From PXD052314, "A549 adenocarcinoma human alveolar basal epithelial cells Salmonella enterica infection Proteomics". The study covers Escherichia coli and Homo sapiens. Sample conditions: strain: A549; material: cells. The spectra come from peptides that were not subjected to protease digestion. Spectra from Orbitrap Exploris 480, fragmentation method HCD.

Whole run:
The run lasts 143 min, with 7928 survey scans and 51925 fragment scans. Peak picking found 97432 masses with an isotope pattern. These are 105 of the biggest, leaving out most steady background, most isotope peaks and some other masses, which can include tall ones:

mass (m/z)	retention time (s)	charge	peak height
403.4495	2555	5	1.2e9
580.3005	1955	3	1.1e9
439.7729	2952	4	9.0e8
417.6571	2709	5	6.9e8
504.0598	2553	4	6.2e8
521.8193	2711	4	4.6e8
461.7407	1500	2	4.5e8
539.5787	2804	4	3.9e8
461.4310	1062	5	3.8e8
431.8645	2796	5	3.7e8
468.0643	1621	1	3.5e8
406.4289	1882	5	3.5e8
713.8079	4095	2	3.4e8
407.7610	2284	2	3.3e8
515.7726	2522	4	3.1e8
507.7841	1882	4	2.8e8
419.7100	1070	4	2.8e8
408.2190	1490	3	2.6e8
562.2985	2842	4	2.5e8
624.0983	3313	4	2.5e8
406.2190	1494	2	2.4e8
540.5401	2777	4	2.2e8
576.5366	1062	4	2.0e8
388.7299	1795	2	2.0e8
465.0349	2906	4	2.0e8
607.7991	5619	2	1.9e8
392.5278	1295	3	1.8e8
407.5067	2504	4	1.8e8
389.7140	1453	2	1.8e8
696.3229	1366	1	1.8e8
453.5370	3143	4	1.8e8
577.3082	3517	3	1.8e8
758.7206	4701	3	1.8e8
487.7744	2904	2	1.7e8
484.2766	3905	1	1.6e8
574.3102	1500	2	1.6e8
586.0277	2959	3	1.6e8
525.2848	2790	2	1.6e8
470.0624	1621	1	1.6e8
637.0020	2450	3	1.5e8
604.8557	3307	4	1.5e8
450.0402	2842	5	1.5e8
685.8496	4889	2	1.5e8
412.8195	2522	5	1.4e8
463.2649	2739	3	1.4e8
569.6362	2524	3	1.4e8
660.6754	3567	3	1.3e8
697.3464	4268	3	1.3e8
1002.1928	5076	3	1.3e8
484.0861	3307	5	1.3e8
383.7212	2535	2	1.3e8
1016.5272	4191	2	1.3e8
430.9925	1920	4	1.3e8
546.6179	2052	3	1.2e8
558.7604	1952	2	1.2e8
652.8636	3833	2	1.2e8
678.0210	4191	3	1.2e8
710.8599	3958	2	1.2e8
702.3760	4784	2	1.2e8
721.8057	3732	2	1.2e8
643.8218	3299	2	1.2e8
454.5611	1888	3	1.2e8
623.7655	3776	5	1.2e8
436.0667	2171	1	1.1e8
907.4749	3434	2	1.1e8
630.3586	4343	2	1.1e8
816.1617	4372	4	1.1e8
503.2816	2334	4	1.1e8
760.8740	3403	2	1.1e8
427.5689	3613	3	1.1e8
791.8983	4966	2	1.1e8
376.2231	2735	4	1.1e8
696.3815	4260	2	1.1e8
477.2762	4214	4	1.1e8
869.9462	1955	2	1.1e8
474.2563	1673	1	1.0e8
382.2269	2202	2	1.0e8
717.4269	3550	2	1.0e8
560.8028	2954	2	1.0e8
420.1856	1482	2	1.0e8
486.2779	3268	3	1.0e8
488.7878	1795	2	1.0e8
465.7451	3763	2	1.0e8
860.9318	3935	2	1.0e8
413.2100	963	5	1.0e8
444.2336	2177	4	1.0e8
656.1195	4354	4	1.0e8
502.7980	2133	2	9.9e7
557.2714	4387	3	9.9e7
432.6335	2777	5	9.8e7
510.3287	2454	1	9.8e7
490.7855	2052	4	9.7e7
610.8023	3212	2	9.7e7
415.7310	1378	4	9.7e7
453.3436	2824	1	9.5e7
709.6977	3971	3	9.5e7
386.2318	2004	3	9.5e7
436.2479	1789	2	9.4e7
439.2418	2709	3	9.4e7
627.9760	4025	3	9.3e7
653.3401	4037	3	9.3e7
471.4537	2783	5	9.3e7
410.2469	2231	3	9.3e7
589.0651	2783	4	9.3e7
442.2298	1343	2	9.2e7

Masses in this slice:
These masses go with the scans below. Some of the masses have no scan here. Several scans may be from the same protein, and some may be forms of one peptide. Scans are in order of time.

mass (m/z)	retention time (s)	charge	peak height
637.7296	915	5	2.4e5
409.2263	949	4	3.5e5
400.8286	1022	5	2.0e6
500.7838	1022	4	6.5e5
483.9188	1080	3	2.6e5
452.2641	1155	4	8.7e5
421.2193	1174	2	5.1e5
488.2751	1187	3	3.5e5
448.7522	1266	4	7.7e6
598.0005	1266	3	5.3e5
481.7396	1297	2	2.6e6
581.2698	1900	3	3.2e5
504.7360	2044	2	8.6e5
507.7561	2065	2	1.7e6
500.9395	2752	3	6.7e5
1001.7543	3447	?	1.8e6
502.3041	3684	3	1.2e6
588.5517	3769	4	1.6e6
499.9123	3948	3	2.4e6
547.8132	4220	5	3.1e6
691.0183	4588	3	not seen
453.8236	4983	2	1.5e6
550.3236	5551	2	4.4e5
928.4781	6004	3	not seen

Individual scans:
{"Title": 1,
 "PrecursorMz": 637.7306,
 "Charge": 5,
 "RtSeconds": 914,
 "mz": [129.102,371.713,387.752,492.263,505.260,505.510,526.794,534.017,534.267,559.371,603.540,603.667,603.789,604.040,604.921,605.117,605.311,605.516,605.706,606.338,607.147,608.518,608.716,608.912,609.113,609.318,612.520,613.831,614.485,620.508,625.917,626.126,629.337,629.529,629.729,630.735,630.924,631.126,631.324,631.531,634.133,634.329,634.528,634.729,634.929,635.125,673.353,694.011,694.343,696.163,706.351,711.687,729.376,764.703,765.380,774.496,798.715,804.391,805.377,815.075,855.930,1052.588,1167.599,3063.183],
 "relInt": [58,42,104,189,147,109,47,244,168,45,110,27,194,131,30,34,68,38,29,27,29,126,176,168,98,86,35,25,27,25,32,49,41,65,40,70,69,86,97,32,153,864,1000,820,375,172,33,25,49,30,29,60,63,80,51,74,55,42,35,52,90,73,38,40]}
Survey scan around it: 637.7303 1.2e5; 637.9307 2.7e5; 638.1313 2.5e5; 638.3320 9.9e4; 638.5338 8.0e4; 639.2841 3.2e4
Top candidate: not identified

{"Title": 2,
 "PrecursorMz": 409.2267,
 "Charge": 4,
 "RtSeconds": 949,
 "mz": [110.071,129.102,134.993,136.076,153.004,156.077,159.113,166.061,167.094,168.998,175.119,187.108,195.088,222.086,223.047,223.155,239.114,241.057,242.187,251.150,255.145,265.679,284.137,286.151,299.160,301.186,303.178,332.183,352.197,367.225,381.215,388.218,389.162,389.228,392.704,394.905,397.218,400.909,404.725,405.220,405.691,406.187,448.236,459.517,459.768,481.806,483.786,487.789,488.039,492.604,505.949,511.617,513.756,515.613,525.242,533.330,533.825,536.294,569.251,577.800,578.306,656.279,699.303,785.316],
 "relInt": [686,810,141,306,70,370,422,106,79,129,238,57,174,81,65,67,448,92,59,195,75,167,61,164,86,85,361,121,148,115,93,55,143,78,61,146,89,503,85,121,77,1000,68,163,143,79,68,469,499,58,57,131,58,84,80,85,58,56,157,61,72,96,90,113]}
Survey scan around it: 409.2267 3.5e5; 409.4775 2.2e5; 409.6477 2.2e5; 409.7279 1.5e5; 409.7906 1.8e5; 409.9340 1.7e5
Top candidate: THLKKLKESYCQR
Posterior probability: 0.99
Explained peaks: 175.119 (y1), 303.178 (y2), 406.187 (y3), 569.251 (y4), 656.279 (y5), 513.756 (y8 2+), 577.800 (y9 2+), 511.617 (y12 3+), 239.114 (b2), 352.197 (b3), 533.330 (b9 2+), 286.151 (y2-NH3), 389.162 (y3-NH3), 404.725 (prec-H2O 4+), 110.071 (imm. H), 136.076 (imm. Y), 578.306 (y9 2+ isotope)

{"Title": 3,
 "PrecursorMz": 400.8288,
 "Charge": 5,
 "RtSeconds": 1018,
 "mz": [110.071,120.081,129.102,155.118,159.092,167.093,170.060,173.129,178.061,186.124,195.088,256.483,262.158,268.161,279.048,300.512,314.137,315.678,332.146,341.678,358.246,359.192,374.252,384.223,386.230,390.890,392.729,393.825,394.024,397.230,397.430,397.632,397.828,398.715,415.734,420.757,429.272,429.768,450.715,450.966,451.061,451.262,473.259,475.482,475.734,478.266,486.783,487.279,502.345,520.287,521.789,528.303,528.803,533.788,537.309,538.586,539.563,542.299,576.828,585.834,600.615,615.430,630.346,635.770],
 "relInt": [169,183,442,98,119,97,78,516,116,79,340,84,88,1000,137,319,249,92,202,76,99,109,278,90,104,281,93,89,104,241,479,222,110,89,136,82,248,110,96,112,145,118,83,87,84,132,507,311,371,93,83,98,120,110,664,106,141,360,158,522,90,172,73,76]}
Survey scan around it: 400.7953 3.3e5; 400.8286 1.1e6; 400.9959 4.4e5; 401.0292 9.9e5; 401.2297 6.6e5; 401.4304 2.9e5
Top candidate: GHHLGKSIPTDNQIKARK
Posterior probability: 0.99
Explained peaks: 374.252 (y3), 502.345 (y4), 615.430 (y5), 429.272 (y7 2+), 486.783 (y8 2+), 537.309 (y9 2+), 585.834 (y10 2+), 390.890 (y10 3+), 195.088 (b2), 332.146 (b3), 630.346 (b6), 315.678 (b6 2+), 359.192 (b7 2+), 415.734 (b8 2+), 129.102 (y1-H2O), 420.757 (y7-NH3 2+), 478.266 (y8-NH3 2+), 528.303 (y9-H2O 2+), 576.828 (y10-H2O 2+), 314.137 (b3-H2O), 167.093 (a2), 397.230 (prec-H2O 5+), 186.124 (internal GK), 110.071 (imm. H), 397.430 (prec-H2O 5+ isotope), 397.632 (prec-H2O 5+ 2nd isotope), 397.828 (prec-H2O 5+ 3rd isotope), 528.803 (y9-H2O 2+ isotope)

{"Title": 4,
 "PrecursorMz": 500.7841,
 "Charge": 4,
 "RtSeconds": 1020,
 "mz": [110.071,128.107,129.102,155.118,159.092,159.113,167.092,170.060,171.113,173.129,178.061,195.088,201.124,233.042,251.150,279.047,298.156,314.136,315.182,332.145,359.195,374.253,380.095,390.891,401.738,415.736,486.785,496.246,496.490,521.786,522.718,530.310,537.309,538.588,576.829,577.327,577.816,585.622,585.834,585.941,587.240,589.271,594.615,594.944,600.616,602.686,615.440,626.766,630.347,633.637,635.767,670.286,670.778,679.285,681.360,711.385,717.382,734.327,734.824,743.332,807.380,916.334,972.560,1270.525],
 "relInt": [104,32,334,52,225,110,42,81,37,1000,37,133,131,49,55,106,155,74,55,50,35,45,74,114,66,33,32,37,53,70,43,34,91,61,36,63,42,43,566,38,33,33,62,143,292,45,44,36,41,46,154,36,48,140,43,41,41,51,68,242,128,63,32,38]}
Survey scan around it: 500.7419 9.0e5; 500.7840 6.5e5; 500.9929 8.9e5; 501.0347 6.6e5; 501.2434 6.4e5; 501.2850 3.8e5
The same neutral mass as scan 3, in a different charge state and at about the same time. Recurring here: scan 3's b6, b7 2+, b8 2+, y3, y8 2+, y9 2+, y10 2+ and y10 3+.
Top candidate: GHHLGKSIPTDNQIKARK
Posterior probability: 0.99
Explained peaks: 374.253 (y3), 972.560 (y8), 486.785 (y8 2+), 537.309 (y9 2+), 585.834 (y10 2+), 390.891 (y10 3+), 602.686 (y16 3+), 195.088 (b2), 332.145 (b3), 630.347 (b6), 717.382 (b7), 359.195 (b7 2+), 415.736 (b8 2+), 129.102 (y1-H2O), 576.829 (y10-H2O 2+), 577.327 (y10-NH3 2+), 314.136 (b3-H2O), 167.092 (a2), 110.071 (imm. H)

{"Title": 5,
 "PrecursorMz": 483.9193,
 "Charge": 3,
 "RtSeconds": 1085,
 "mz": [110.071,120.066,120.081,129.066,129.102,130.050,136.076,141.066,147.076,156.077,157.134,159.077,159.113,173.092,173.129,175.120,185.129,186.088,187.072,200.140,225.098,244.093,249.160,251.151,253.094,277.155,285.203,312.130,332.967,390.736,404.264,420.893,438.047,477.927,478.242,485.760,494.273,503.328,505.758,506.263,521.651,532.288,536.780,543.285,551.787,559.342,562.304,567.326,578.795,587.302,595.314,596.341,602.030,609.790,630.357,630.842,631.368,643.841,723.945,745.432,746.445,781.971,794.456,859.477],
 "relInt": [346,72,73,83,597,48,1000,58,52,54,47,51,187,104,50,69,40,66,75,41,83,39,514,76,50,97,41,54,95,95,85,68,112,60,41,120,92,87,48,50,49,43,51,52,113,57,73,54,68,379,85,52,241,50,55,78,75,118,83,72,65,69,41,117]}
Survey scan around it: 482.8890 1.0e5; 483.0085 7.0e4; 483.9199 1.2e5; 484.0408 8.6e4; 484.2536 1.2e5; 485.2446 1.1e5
Top candidate: YLADQNNQVRKT
Posterior probability: 0.99
Explained peaks: 120.066 (y1), 404.264 (y3), 503.328 (y4), 745.432 (y6), 859.477 (y7), 494.273 (y8 2+), 551.787 (y9 2+), 587.302 (y10 2+), 643.841 (y11 2+), 277.155 (b2), 485.760 (y8-NH3 2+), 578.795 (y10-NH3 2+), 249.160 (a2), 478.242 (prec-NH3 3+), 157.134 (internal LA-CO), 159.077 (internal AD-CO), 185.129 (internal LA), 187.072 (internal AD), 244.093 (internal DQ), 285.203 (internal RK), 136.076 (imm. Y)

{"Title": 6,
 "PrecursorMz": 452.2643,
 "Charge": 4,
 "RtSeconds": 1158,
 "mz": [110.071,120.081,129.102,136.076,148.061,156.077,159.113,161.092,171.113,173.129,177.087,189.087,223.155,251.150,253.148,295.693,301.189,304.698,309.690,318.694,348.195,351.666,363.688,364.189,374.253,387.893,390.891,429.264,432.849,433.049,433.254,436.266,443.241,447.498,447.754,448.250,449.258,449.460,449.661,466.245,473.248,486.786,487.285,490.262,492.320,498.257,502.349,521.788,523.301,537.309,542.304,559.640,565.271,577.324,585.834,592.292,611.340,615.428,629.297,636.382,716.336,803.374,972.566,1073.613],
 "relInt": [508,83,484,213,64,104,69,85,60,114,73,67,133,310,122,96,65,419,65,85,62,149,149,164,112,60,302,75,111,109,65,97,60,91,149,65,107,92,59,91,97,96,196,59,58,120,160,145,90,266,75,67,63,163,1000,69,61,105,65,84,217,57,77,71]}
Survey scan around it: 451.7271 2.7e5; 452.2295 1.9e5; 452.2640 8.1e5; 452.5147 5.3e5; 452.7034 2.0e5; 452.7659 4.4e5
Compared with scan 4, this peptide measures about 194.08 Da lighter. Recurring here: scan 4's y3, y8, y8 2+, y9 2+, y10 2+ and y10 3+. Shifted by that mass, divided by the ion's charge: that scan's b6 to 436.266 (b4 here), b7 to 523.301 (b5 here), b8 2+ to 318.694 (b6 2+ here).
Top candidate: HLGKSIPTDNQIKARK
Posterior probability: 0.99
Explained peaks: 374.253 (y3), 502.349 (y4), 615.428 (y5), 429.264 (y7 2+), 972.566 (y8), 486.786 (y8 2+), 1073.613 (y9), 537.309 (y9 2+), 585.834 (y10 2+), 390.891 (y10 3+), 251.150 (b2), 436.266 (b4), 523.301 (b5), 636.382 (b6), 318.694 (b6 2+), 129.102 (y1-H2O), 577.324 (y10-NH3 2+), 253.148 (b5-H2O 2+), 309.690 (b6-H2O 2+), 466.245 (b9-H2O 2+), 223.155 (a2), 447.754 (prec-H2O 4+), 171.113 (internal LG), 110.071 (imm. H)

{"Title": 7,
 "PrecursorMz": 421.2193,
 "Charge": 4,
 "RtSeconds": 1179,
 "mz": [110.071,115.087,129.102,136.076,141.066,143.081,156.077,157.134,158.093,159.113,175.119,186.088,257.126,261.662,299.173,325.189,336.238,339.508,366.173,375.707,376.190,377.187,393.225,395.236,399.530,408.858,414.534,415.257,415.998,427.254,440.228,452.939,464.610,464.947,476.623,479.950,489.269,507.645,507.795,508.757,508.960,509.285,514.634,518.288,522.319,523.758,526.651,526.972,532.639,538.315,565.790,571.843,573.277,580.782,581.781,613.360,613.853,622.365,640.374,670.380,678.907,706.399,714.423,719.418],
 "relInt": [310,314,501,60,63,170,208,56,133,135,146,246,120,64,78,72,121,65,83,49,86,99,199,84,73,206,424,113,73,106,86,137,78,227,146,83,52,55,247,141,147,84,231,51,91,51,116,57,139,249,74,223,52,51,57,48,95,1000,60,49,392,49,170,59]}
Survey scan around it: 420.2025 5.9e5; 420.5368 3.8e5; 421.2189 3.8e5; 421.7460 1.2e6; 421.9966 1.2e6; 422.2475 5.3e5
Top candidate: KSQGYRDGPGNPLRH
Posterior probability: 0.60
Explained peaks: 156.077 (y1), 522.319 (y4), 261.662 (y4 2+), 523.758 (b10 2+), 580.782 (b11 2+), 110.071 (imm. H), 136.076 (imm. Y)

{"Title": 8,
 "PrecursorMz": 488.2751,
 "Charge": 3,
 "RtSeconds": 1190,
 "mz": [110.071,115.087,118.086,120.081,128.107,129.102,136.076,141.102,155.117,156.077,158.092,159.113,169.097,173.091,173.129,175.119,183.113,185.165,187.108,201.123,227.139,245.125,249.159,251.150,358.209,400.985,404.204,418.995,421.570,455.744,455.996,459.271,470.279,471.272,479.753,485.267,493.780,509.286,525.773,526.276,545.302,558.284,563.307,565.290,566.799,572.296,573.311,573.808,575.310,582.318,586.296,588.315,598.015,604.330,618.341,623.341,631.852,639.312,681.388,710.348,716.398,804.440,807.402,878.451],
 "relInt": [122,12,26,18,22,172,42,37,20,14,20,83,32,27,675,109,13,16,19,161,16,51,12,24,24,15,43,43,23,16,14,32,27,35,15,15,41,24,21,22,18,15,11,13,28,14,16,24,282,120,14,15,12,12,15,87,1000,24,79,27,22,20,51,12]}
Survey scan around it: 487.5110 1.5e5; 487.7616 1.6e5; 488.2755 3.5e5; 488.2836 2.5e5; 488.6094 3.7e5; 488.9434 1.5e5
Top candidate: TVLYNRKEGRQV
Posterior probability: 0.98
Explained peaks: 118.086 (y1), 459.271 (y4), 588.315 (y5), 716.398 (y6), 493.780 (y8 2+), 575.310 (y9 2+), 631.852 (y10 2+), 421.570 (y10 3+), 681.388 (y11 2+), 201.123 (b2), 485.267 (y8-NH3 2+), 566.799 (y9-NH3 2+), 623.341 (y10-NH3 2+), 183.113 (b2-H2O), 173.129 (a2), 136.076 (imm. Y)

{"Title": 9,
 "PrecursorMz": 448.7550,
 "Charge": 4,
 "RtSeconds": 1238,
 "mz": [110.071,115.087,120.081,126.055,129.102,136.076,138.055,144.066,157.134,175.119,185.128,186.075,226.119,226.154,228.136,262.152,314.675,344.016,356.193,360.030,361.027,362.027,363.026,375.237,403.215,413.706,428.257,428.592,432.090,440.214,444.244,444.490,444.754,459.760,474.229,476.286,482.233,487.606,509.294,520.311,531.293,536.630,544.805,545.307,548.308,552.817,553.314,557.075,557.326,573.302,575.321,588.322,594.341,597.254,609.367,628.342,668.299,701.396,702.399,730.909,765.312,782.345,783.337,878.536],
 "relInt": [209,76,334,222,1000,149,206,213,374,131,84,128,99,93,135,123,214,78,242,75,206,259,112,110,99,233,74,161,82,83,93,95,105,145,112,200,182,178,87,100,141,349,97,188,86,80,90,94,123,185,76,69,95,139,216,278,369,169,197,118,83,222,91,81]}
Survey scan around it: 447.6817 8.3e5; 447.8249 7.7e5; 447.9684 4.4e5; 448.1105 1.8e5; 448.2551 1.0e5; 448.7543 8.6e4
Top candidate: ALFGGEPKNPGGKHKVR
Posterior probability: 0.90
Explained peaks: 175.119 (y1), 878.536 (y8), 609.367 (y11 2+), 702.399 (y13 2+), 730.909 (y14 2+), 487.606 (y14 3+), 536.630 (y15 3+), 185.128 (b2), 157.134 (a2), 110.071 (imm. H), 120.081 (imm. F)

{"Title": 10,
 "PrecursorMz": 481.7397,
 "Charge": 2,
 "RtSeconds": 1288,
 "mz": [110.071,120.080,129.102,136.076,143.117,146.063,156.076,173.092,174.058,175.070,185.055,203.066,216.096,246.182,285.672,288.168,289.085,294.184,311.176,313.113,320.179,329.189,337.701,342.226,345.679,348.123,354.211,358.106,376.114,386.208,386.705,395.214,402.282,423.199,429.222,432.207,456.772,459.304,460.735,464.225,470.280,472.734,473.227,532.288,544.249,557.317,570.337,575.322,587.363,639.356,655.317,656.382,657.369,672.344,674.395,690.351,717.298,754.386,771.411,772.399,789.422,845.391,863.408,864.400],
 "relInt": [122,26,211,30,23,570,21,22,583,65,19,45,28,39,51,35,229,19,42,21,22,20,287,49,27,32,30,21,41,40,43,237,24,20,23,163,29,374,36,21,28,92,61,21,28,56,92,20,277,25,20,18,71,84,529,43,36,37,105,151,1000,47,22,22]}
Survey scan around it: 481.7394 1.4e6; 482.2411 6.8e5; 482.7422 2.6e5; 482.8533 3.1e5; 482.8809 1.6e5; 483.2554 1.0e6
Top candidate: (ac)-MDSQGRKV
Posterior probability: 0.99
Explained peaks: 246.182 (y2), 402.282 (y3), 459.304 (y4), 587.363 (y5), 294.184 (y5 2+), 674.395 (y6), 337.701 (y6 2+), 789.422 (y7), 395.214 (y7 2+), 174.058 (b1), 289.085 (b2), 376.114 (b3), 717.298 (b6), 845.391 (b7), 423.199 (b7 2+), 570.337 (y5-NH3), 285.672 (y5-NH3 2+), 656.382 (y6-H2O), 657.369 (y6-NH3), 329.189 (y6-NH3 2+), 771.411 (y7-H2O), 772.399 (y7-NH3), 386.208 (y7-H2O 2+), 386.705 (y7-NH3 2+), 358.106 (b3-H2O), 146.063 (a1), 348.123 (a3), 472.734 (prec-H2O 2+), 473.227 (prec-NH3 2+), 175.070 (internal DS-CO), 185.055 (internal DS-H2O), 203.066 (internal DS), 216.096 (internal SQ), 342.226 (internal GRK), 429.222 (internal SQGR), 470.280 (internal QGRK)

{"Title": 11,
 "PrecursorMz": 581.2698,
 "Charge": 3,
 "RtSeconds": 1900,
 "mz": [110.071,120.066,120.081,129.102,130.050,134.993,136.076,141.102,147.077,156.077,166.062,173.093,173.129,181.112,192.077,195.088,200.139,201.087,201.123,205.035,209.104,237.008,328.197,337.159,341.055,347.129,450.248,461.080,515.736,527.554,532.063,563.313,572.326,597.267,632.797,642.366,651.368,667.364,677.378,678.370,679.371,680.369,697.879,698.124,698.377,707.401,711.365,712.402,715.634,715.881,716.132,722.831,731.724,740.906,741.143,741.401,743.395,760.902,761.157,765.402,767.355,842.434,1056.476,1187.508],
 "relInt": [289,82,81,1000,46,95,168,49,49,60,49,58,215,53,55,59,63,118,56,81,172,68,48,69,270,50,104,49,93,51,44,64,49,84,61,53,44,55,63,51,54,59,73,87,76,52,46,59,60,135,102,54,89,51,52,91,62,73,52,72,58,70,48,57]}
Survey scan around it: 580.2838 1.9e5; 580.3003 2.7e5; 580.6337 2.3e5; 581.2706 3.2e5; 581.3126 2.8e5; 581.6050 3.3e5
Top candidate: AHSERTSFNYAMKEA
Posterior probability: 0.90
Explained peaks: 767.355 (y13 2+), 209.104 (b2), 515.736 (b9 2+), 597.267 (b10 2+), 632.797 (b11 2+), 201.087 (y2-H2O), 181.112 (a2), 110.071 (imm. H), 120.081 (imm. F), 136.076 (imm. Y)

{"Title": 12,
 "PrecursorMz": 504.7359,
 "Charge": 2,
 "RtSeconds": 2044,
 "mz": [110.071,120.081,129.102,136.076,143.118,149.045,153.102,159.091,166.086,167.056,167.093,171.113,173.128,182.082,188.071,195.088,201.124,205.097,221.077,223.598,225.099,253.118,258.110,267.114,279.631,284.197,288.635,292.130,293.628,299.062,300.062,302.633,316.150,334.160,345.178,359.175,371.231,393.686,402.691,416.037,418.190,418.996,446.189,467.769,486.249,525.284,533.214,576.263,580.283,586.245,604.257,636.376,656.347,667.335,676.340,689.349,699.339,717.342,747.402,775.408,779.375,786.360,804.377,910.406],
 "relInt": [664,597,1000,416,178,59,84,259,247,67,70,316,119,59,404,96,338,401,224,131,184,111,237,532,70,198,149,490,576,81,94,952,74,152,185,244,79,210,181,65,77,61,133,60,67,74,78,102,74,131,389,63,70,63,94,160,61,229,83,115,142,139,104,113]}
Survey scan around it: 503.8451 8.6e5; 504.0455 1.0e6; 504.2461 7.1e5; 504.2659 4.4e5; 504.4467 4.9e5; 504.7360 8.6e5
Top candidate: HGGGHSALSW
Posterior probability: 0.99
Explained peaks: 205.097 (y1), 292.130 (y2), 195.088 (b2), 446.189 (b5), 223.598 (b5 2+), 267.114 (b6 2+), 604.257 (b7), 302.633 (b7 2+), 717.342 (b8), 359.175 (b8 2+), 804.377 (b9), 402.691 (b9 2+), 258.110 (b6-H2O 2+), 586.245 (b7-H2O), 293.628 (b7-H2O 2+), 699.339 (b8-H2O), 786.360 (b9-H2O), 393.686 (b9-H2O 2+), 167.093 (a2), 576.263 (a7), 689.349 (a8), 173.128 (internal LS-CO), 201.124 (internal LS), 225.099 (internal HS), 110.071 (imm. H), 159.091 (imm. W)

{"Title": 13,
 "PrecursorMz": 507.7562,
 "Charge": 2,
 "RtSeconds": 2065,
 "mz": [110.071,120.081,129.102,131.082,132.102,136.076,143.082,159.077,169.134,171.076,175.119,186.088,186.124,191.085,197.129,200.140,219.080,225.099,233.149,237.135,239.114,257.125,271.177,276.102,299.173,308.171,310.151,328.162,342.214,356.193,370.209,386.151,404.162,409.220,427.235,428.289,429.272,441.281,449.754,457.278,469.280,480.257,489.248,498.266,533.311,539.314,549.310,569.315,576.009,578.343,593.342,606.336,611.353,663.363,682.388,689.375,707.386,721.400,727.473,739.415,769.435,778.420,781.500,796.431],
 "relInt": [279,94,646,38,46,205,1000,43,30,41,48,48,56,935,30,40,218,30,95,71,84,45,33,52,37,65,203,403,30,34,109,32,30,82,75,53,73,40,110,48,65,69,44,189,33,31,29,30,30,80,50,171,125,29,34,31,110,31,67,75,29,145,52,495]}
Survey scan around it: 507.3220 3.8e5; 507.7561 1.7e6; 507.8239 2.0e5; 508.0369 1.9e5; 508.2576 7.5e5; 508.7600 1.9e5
Top candidate: SMGGAIAVHTA
Posterior probability: 0.99
Explained peaks: 328.162 (y3), 427.235 (y4), 498.266 (y5), 611.353 (y6), 682.388 (y7), 739.415 (y8), 370.209 (y8 2+), 796.431 (y9), 219.080 (b2), 276.102 (b3), 404.162 (b5), 310.151 (y3-H2O), 409.220 (y4-H2O), 480.257 (y5-H2O), 593.342 (y6-H2O), 721.400 (y8-H2O), 778.420 (y9-H2O), 386.151 (b5-H2O), 191.085 (a2), 186.088 (internal GGA), 237.135 (internal VH), 239.114 (internal HT), 299.173 (internal GGAI), 308.171 (internal AVH), 110.071 (imm. H)

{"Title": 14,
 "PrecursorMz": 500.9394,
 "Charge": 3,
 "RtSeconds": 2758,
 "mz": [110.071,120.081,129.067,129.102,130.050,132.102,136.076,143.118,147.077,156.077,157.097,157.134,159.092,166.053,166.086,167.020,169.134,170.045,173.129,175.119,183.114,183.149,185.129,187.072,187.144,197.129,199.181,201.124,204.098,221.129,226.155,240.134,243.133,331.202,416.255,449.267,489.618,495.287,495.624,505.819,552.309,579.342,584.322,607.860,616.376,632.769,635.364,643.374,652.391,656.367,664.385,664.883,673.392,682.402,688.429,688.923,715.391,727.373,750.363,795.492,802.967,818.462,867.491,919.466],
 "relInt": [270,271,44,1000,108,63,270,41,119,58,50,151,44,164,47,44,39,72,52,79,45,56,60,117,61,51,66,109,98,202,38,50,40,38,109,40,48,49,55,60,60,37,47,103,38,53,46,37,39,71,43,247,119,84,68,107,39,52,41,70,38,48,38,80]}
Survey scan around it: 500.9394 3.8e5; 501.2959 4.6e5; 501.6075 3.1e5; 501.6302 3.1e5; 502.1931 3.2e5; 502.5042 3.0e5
Top candidate: AGVDRLDKDLTIGQ
Posterior probability: 0.90
Explained peaks: 147.077 (y1), 204.098 (y2), 715.391 (y13 2+), 129.067 (b2), 727.373 (b7), 130.050 (y1-NH3), 187.072 (y2-NH3)

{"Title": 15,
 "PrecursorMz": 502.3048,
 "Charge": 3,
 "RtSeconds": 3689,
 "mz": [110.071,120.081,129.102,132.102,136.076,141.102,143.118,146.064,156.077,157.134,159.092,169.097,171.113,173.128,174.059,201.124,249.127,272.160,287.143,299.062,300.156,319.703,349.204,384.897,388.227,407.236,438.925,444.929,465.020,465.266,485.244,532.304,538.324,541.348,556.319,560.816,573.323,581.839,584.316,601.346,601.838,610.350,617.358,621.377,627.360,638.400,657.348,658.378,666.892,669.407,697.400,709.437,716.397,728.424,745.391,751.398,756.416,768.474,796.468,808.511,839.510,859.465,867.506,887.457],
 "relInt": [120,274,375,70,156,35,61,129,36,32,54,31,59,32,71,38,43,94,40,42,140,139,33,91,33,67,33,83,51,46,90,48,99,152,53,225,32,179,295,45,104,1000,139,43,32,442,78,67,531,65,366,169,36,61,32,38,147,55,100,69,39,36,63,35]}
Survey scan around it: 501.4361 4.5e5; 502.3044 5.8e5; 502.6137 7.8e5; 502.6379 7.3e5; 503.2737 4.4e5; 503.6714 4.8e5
Top candidate: RGDGVVLVAPPLRVG
Posterior probability: 0.90
Explained peaks: 541.348 (y5), 638.400 (y6), 319.703 (y6 2+), 709.437 (y7), 808.511 (y8), 485.244 (b5), 584.316 (b6), 697.400 (b7), 349.204 (b7 2+), 796.468 (b8), 867.506 (b9), 621.377 (y6-NH3), 156.077 (b3-H2O 2+), 556.319 (a6), 669.407 (a7), 768.474 (a8), 839.510 (a9)

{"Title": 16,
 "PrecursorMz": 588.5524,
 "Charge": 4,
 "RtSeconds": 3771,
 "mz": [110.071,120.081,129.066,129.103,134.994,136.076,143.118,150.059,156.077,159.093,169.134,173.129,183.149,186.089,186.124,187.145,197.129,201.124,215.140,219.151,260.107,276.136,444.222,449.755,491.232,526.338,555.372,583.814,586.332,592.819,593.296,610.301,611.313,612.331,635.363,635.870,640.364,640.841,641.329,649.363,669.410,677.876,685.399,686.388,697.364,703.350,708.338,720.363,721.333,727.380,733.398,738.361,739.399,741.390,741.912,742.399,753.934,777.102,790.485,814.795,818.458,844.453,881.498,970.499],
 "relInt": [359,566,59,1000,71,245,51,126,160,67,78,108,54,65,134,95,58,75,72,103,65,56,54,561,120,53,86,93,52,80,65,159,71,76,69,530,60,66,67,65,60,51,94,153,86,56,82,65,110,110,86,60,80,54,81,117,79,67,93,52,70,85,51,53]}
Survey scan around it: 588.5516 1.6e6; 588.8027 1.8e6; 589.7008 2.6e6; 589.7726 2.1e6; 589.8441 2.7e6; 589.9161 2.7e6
Top candidate: AGVDRLDKDLTIGQMQGKFQM
Posterior probability: 0.99
Explained peaks: 150.059 (y1), 610.301 (y5), 738.361 (y6), 129.066 (b2), 727.380 (b7), 970.499 (b9), 592.819 (b11 2+), 649.363 (b12 2+), 677.876 (b13 2+), 741.912 (b14 2+), 260.107 (y2-H2O), 721.333 (y6-NH3), 583.814 (b11-H2O 2+), 640.364 (b12-H2O 2+), 640.841 (b12-NH3 2+), 733.398 (b14-NH3 2+), 120.081 (imm. F)

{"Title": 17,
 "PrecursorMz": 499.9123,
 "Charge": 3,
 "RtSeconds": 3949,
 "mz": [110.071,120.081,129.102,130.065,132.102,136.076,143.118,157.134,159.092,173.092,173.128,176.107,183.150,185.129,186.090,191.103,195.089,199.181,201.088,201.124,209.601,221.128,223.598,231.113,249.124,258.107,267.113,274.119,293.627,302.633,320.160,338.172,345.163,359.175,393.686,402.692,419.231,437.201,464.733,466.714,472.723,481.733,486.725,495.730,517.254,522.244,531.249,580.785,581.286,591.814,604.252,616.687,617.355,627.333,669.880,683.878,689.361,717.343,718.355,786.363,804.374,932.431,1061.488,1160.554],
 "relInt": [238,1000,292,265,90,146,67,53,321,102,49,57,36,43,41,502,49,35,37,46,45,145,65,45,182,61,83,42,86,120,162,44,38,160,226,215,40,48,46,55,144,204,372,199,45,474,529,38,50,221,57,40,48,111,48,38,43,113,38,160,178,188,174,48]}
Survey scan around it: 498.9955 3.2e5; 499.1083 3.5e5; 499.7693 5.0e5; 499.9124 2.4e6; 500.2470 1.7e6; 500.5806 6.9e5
Against scan 12, this peptide measures about 489.26 Da heavier. The peaks in common include scan 12's b5 2+, b6 2+, b7, b7 2+, b8, b8 2+, b9 and b9 2+.
Top candidate: HGGGHSALSWAVFTA
Posterior probability: 0.99
Explained peaks: 191.103 (y2), 338.172 (y3), 195.089 (b2), 223.598 (b5 2+), 267.113 (b6 2+), 604.252 (b7), 302.633 (b7 2+), 717.343 (b8), 359.175 (b8 2+), 804.374 (b9), 402.692 (b9 2+), 495.730 (b10 2+), 1061.488 (b11), 531.249 (b11 2+), 1160.554 (b12), 580.785 (b12 2+), 173.092 (y2-H2O), 320.160 (y3-H2O), 419.231 (y4-H2O), 258.107 (b6-H2O 2+), 293.627 (b7-H2O 2+), 786.363 (b9-H2O), 393.686 (b9-H2O 2+), 486.725 (b10-H2O 2+), 522.244 (b11-H2O 2+), 157.134 (internal AL-CO), 173.128 (internal LS-CO), 185.129 (internal AL), 201.124 (internal LS), 221.128 (internal FT-CO), 231.113 (internal FT-H2O), 249.124 (internal FT), 274.119 (internal SW), 110.071 (imm. H), 120.081 (imm. F), 159.092 (imm. W), 581.286 (b12 2+ isotope)

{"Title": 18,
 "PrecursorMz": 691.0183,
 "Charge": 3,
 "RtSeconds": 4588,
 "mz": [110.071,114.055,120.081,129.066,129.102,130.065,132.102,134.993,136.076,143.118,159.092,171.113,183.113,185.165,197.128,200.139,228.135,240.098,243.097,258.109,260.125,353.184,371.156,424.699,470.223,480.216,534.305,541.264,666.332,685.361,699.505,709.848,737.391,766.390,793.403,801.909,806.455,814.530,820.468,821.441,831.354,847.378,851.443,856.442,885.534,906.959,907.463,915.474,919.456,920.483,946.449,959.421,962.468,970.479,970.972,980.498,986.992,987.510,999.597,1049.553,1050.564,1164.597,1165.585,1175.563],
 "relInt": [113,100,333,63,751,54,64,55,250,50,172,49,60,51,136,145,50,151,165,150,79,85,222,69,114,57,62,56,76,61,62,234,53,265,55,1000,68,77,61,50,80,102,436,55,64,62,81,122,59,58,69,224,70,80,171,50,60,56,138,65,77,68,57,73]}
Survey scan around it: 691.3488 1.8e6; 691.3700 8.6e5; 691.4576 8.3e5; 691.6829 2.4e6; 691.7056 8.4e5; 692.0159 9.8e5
Top candidate: AKTEKYWDGWFRGLSNL
Posterior probability: 0.90
Explained peaks: 132.102 (y1), 806.455 (y7), 1049.553 (y9), 1164.597 (y10), 200.139 (b2), 907.463 (b7), 970.479 (b16 2+), 228.135 (y2-H2O), 183.113 (b2-NH3), 120.081 (imm. F), 136.076 (imm. Y), 159.092 (imm. W), 970.972 (b16 2+ isotope), 1050.564 (y9 isotope)

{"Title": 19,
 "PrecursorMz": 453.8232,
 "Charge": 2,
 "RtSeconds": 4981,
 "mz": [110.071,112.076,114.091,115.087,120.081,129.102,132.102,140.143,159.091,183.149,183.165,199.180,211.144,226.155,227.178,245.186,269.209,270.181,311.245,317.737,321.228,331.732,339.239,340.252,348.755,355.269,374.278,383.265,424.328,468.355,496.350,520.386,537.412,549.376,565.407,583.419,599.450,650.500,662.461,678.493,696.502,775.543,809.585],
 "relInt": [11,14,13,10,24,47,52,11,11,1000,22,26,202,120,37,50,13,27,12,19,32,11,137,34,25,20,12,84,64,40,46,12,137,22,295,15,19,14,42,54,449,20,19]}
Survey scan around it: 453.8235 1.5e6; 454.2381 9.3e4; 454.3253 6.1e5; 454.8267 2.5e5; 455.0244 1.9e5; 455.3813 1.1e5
Top candidate: PIPKLLLL
Posterior probability: 0.98
Explained peaks: 132.102 (y1), 245.186 (y2), 599.450 (y5), 696.502 (y6), 348.755 (y6 2+), 809.585 (y7), 211.144 (b2), 549.376 (b5), 662.461 (b6), 331.732 (b6 2+), 775.543 (b7), 114.091 (y1-H2O), 183.149 (a2), 226.155 (internal PK), 339.239 (internal IPK), 355.269 (internal KLL), 468.355 (internal KLLL), 565.407 (internal PKLLL)

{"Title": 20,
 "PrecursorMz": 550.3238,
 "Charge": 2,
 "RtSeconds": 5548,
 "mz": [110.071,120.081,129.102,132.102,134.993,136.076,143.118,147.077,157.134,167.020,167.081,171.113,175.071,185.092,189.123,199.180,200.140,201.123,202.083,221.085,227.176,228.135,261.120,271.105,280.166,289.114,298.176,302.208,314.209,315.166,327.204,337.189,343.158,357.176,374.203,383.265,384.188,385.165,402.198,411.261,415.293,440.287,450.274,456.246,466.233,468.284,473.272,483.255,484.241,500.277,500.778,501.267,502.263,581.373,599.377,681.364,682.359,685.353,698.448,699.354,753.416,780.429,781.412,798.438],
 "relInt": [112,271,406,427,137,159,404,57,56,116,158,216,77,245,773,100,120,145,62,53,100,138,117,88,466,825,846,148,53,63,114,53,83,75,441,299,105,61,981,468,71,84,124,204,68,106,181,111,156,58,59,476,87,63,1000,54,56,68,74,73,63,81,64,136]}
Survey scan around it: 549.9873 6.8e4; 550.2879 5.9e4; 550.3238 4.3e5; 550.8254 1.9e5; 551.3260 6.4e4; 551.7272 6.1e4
Top candidate: SSNLVPSLLGL
Posterior probability: 0.99
Explained peaks: 132.102 (y1), 189.123 (y2), 302.208 (y3), 415.293 (y4), 599.377 (y6), 698.448 (y7), 175.071 (b2), 289.114 (b3), 402.198 (b4), 501.267 (b5), 685.353 (b7), 798.438 (b8), 171.113 (y2-H2O), 271.105 (b3-H2O), 384.188 (b4-H2O), 483.255 (b5-H2O), 484.241 (b5-NH3), 780.429 (b8-H2O), 781.412 (b8-NH3), 147.077 (a2), 261.120 (a3), 374.203 (a4), 473.272 (a5), 167.081 (internal PS-H2O), 185.092 (internal PS), 199.180 (internal LL-CO), 200.140 (internal NL-CO), 201.123 (internal SL), 202.083 (internal SN), 227.176 (internal LL), 228.135 (internal NL), 280.166 (internal PSL-H2O), 298.176 (internal PSL), 314.209 (internal SLL), 315.166 (internal SNL), 327.204 (internal NLV), 411.261 (internal PSLL), 468.284 (internal PSLLG)

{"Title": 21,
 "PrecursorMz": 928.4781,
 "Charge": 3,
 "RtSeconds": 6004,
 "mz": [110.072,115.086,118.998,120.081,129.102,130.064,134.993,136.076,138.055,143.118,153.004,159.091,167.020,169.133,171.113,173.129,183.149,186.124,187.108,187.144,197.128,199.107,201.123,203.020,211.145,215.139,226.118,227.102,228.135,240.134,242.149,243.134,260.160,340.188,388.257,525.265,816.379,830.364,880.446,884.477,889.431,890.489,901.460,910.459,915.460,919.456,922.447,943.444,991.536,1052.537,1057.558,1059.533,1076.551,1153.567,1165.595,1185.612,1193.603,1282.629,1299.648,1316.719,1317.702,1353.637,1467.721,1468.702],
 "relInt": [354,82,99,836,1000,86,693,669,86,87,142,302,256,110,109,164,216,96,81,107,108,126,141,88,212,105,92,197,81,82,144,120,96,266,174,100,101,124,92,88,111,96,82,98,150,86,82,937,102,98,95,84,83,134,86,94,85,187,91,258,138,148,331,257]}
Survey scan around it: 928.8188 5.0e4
Top candidate: (ac)-MEGQRWLPLEANPEVTNQFLKQL
Posterior probability: 0.90
Explained peaks: 260.160 (y2), 388.257 (y3), 1316.719 (y11), 830.364 (b6), 943.444 (b7), 1153.567 (b9), 1282.629 (b10), 1353.637 (b11), 1467.721 (b12), 242.149 (y2-H2O), 243.134 (y2-NH3), 340.188 (internal PLE), 525.265 (internal PLEAN), 120.081 (imm. F), 159.091 (imm. W)

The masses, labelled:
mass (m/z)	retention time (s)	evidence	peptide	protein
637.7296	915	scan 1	unlabelled	-
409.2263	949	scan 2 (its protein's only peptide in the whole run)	THLKKLKESYCQR	SUMO1 (rests on one peptide)
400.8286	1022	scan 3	GHHLGKSIPTDNQIKARK	NQO1
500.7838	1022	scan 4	GHHLGKSIPTDNQIKARK	NQO1
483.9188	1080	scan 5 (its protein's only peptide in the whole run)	YLADQNNQVRKT	PPP4R1 (rests on one peptide)
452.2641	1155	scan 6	HLGKSIPTDNQIKARK	NQO1
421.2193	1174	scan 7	KSQGYRDGPGNPLRH (uncertain)	USP7, if the peptide is right
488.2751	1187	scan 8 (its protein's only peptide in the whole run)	TVLYNRKEGRQV	NUDCD1 (rests on one peptide)
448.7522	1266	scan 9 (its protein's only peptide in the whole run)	ALFGGEPKNPGGKHKVR	MCM2 (rests on one peptide)
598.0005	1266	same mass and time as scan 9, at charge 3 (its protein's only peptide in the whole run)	ALFGGEPKNPGGKHKVR	MCM2 (rests on one peptide)
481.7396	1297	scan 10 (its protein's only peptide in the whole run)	(ac)-MDSQGRKV	ACTR2 (rests on one peptide)
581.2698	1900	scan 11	AHSERTSFNYAMKEA	NQO1
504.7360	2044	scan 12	HGGGHSALSW	PPME1
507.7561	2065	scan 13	SMGGAIAVHTA	PPME1
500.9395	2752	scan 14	AGVDRLDKDLTIGQ	PPME1
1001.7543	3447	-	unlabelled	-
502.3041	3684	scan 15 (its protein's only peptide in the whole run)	RGDGVVLVAPPLRVG	LSM3 (rests on one peptide)
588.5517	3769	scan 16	AGVDRLDKDLTIGQMQGKFQM	PPME1
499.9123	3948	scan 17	HGGGHSALSWAVFTA	PPME1
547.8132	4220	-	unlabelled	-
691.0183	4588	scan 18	AKTEKYWDGWFRGLSNL	PPME1
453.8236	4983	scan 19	PIPKLLLL	PPME1
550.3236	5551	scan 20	SSNLVPSLLGL	PPME1
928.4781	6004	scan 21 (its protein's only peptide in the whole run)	(ac)-MEGQRWLPLEANPEVTNQFLKQL	UCHL3 (rests on one peptide)

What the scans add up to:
- Scans 3, 4, 6 and 11: 3 peptides of NAD(P)H dehydrogenase [quinone] 1 (NQO1, P15559). These scans cover residues 11-25 and 257-274 of its 274 residues.
- Scans 12, 13, 14, 16, 17, 18, 19 and 20: 8 peptides of Protein phosphatase methylesterase 1 (PPME1, Q9Y570). These scans cover residues 83-97, 156-177, 292-308 and 313-341 of its 386 residues.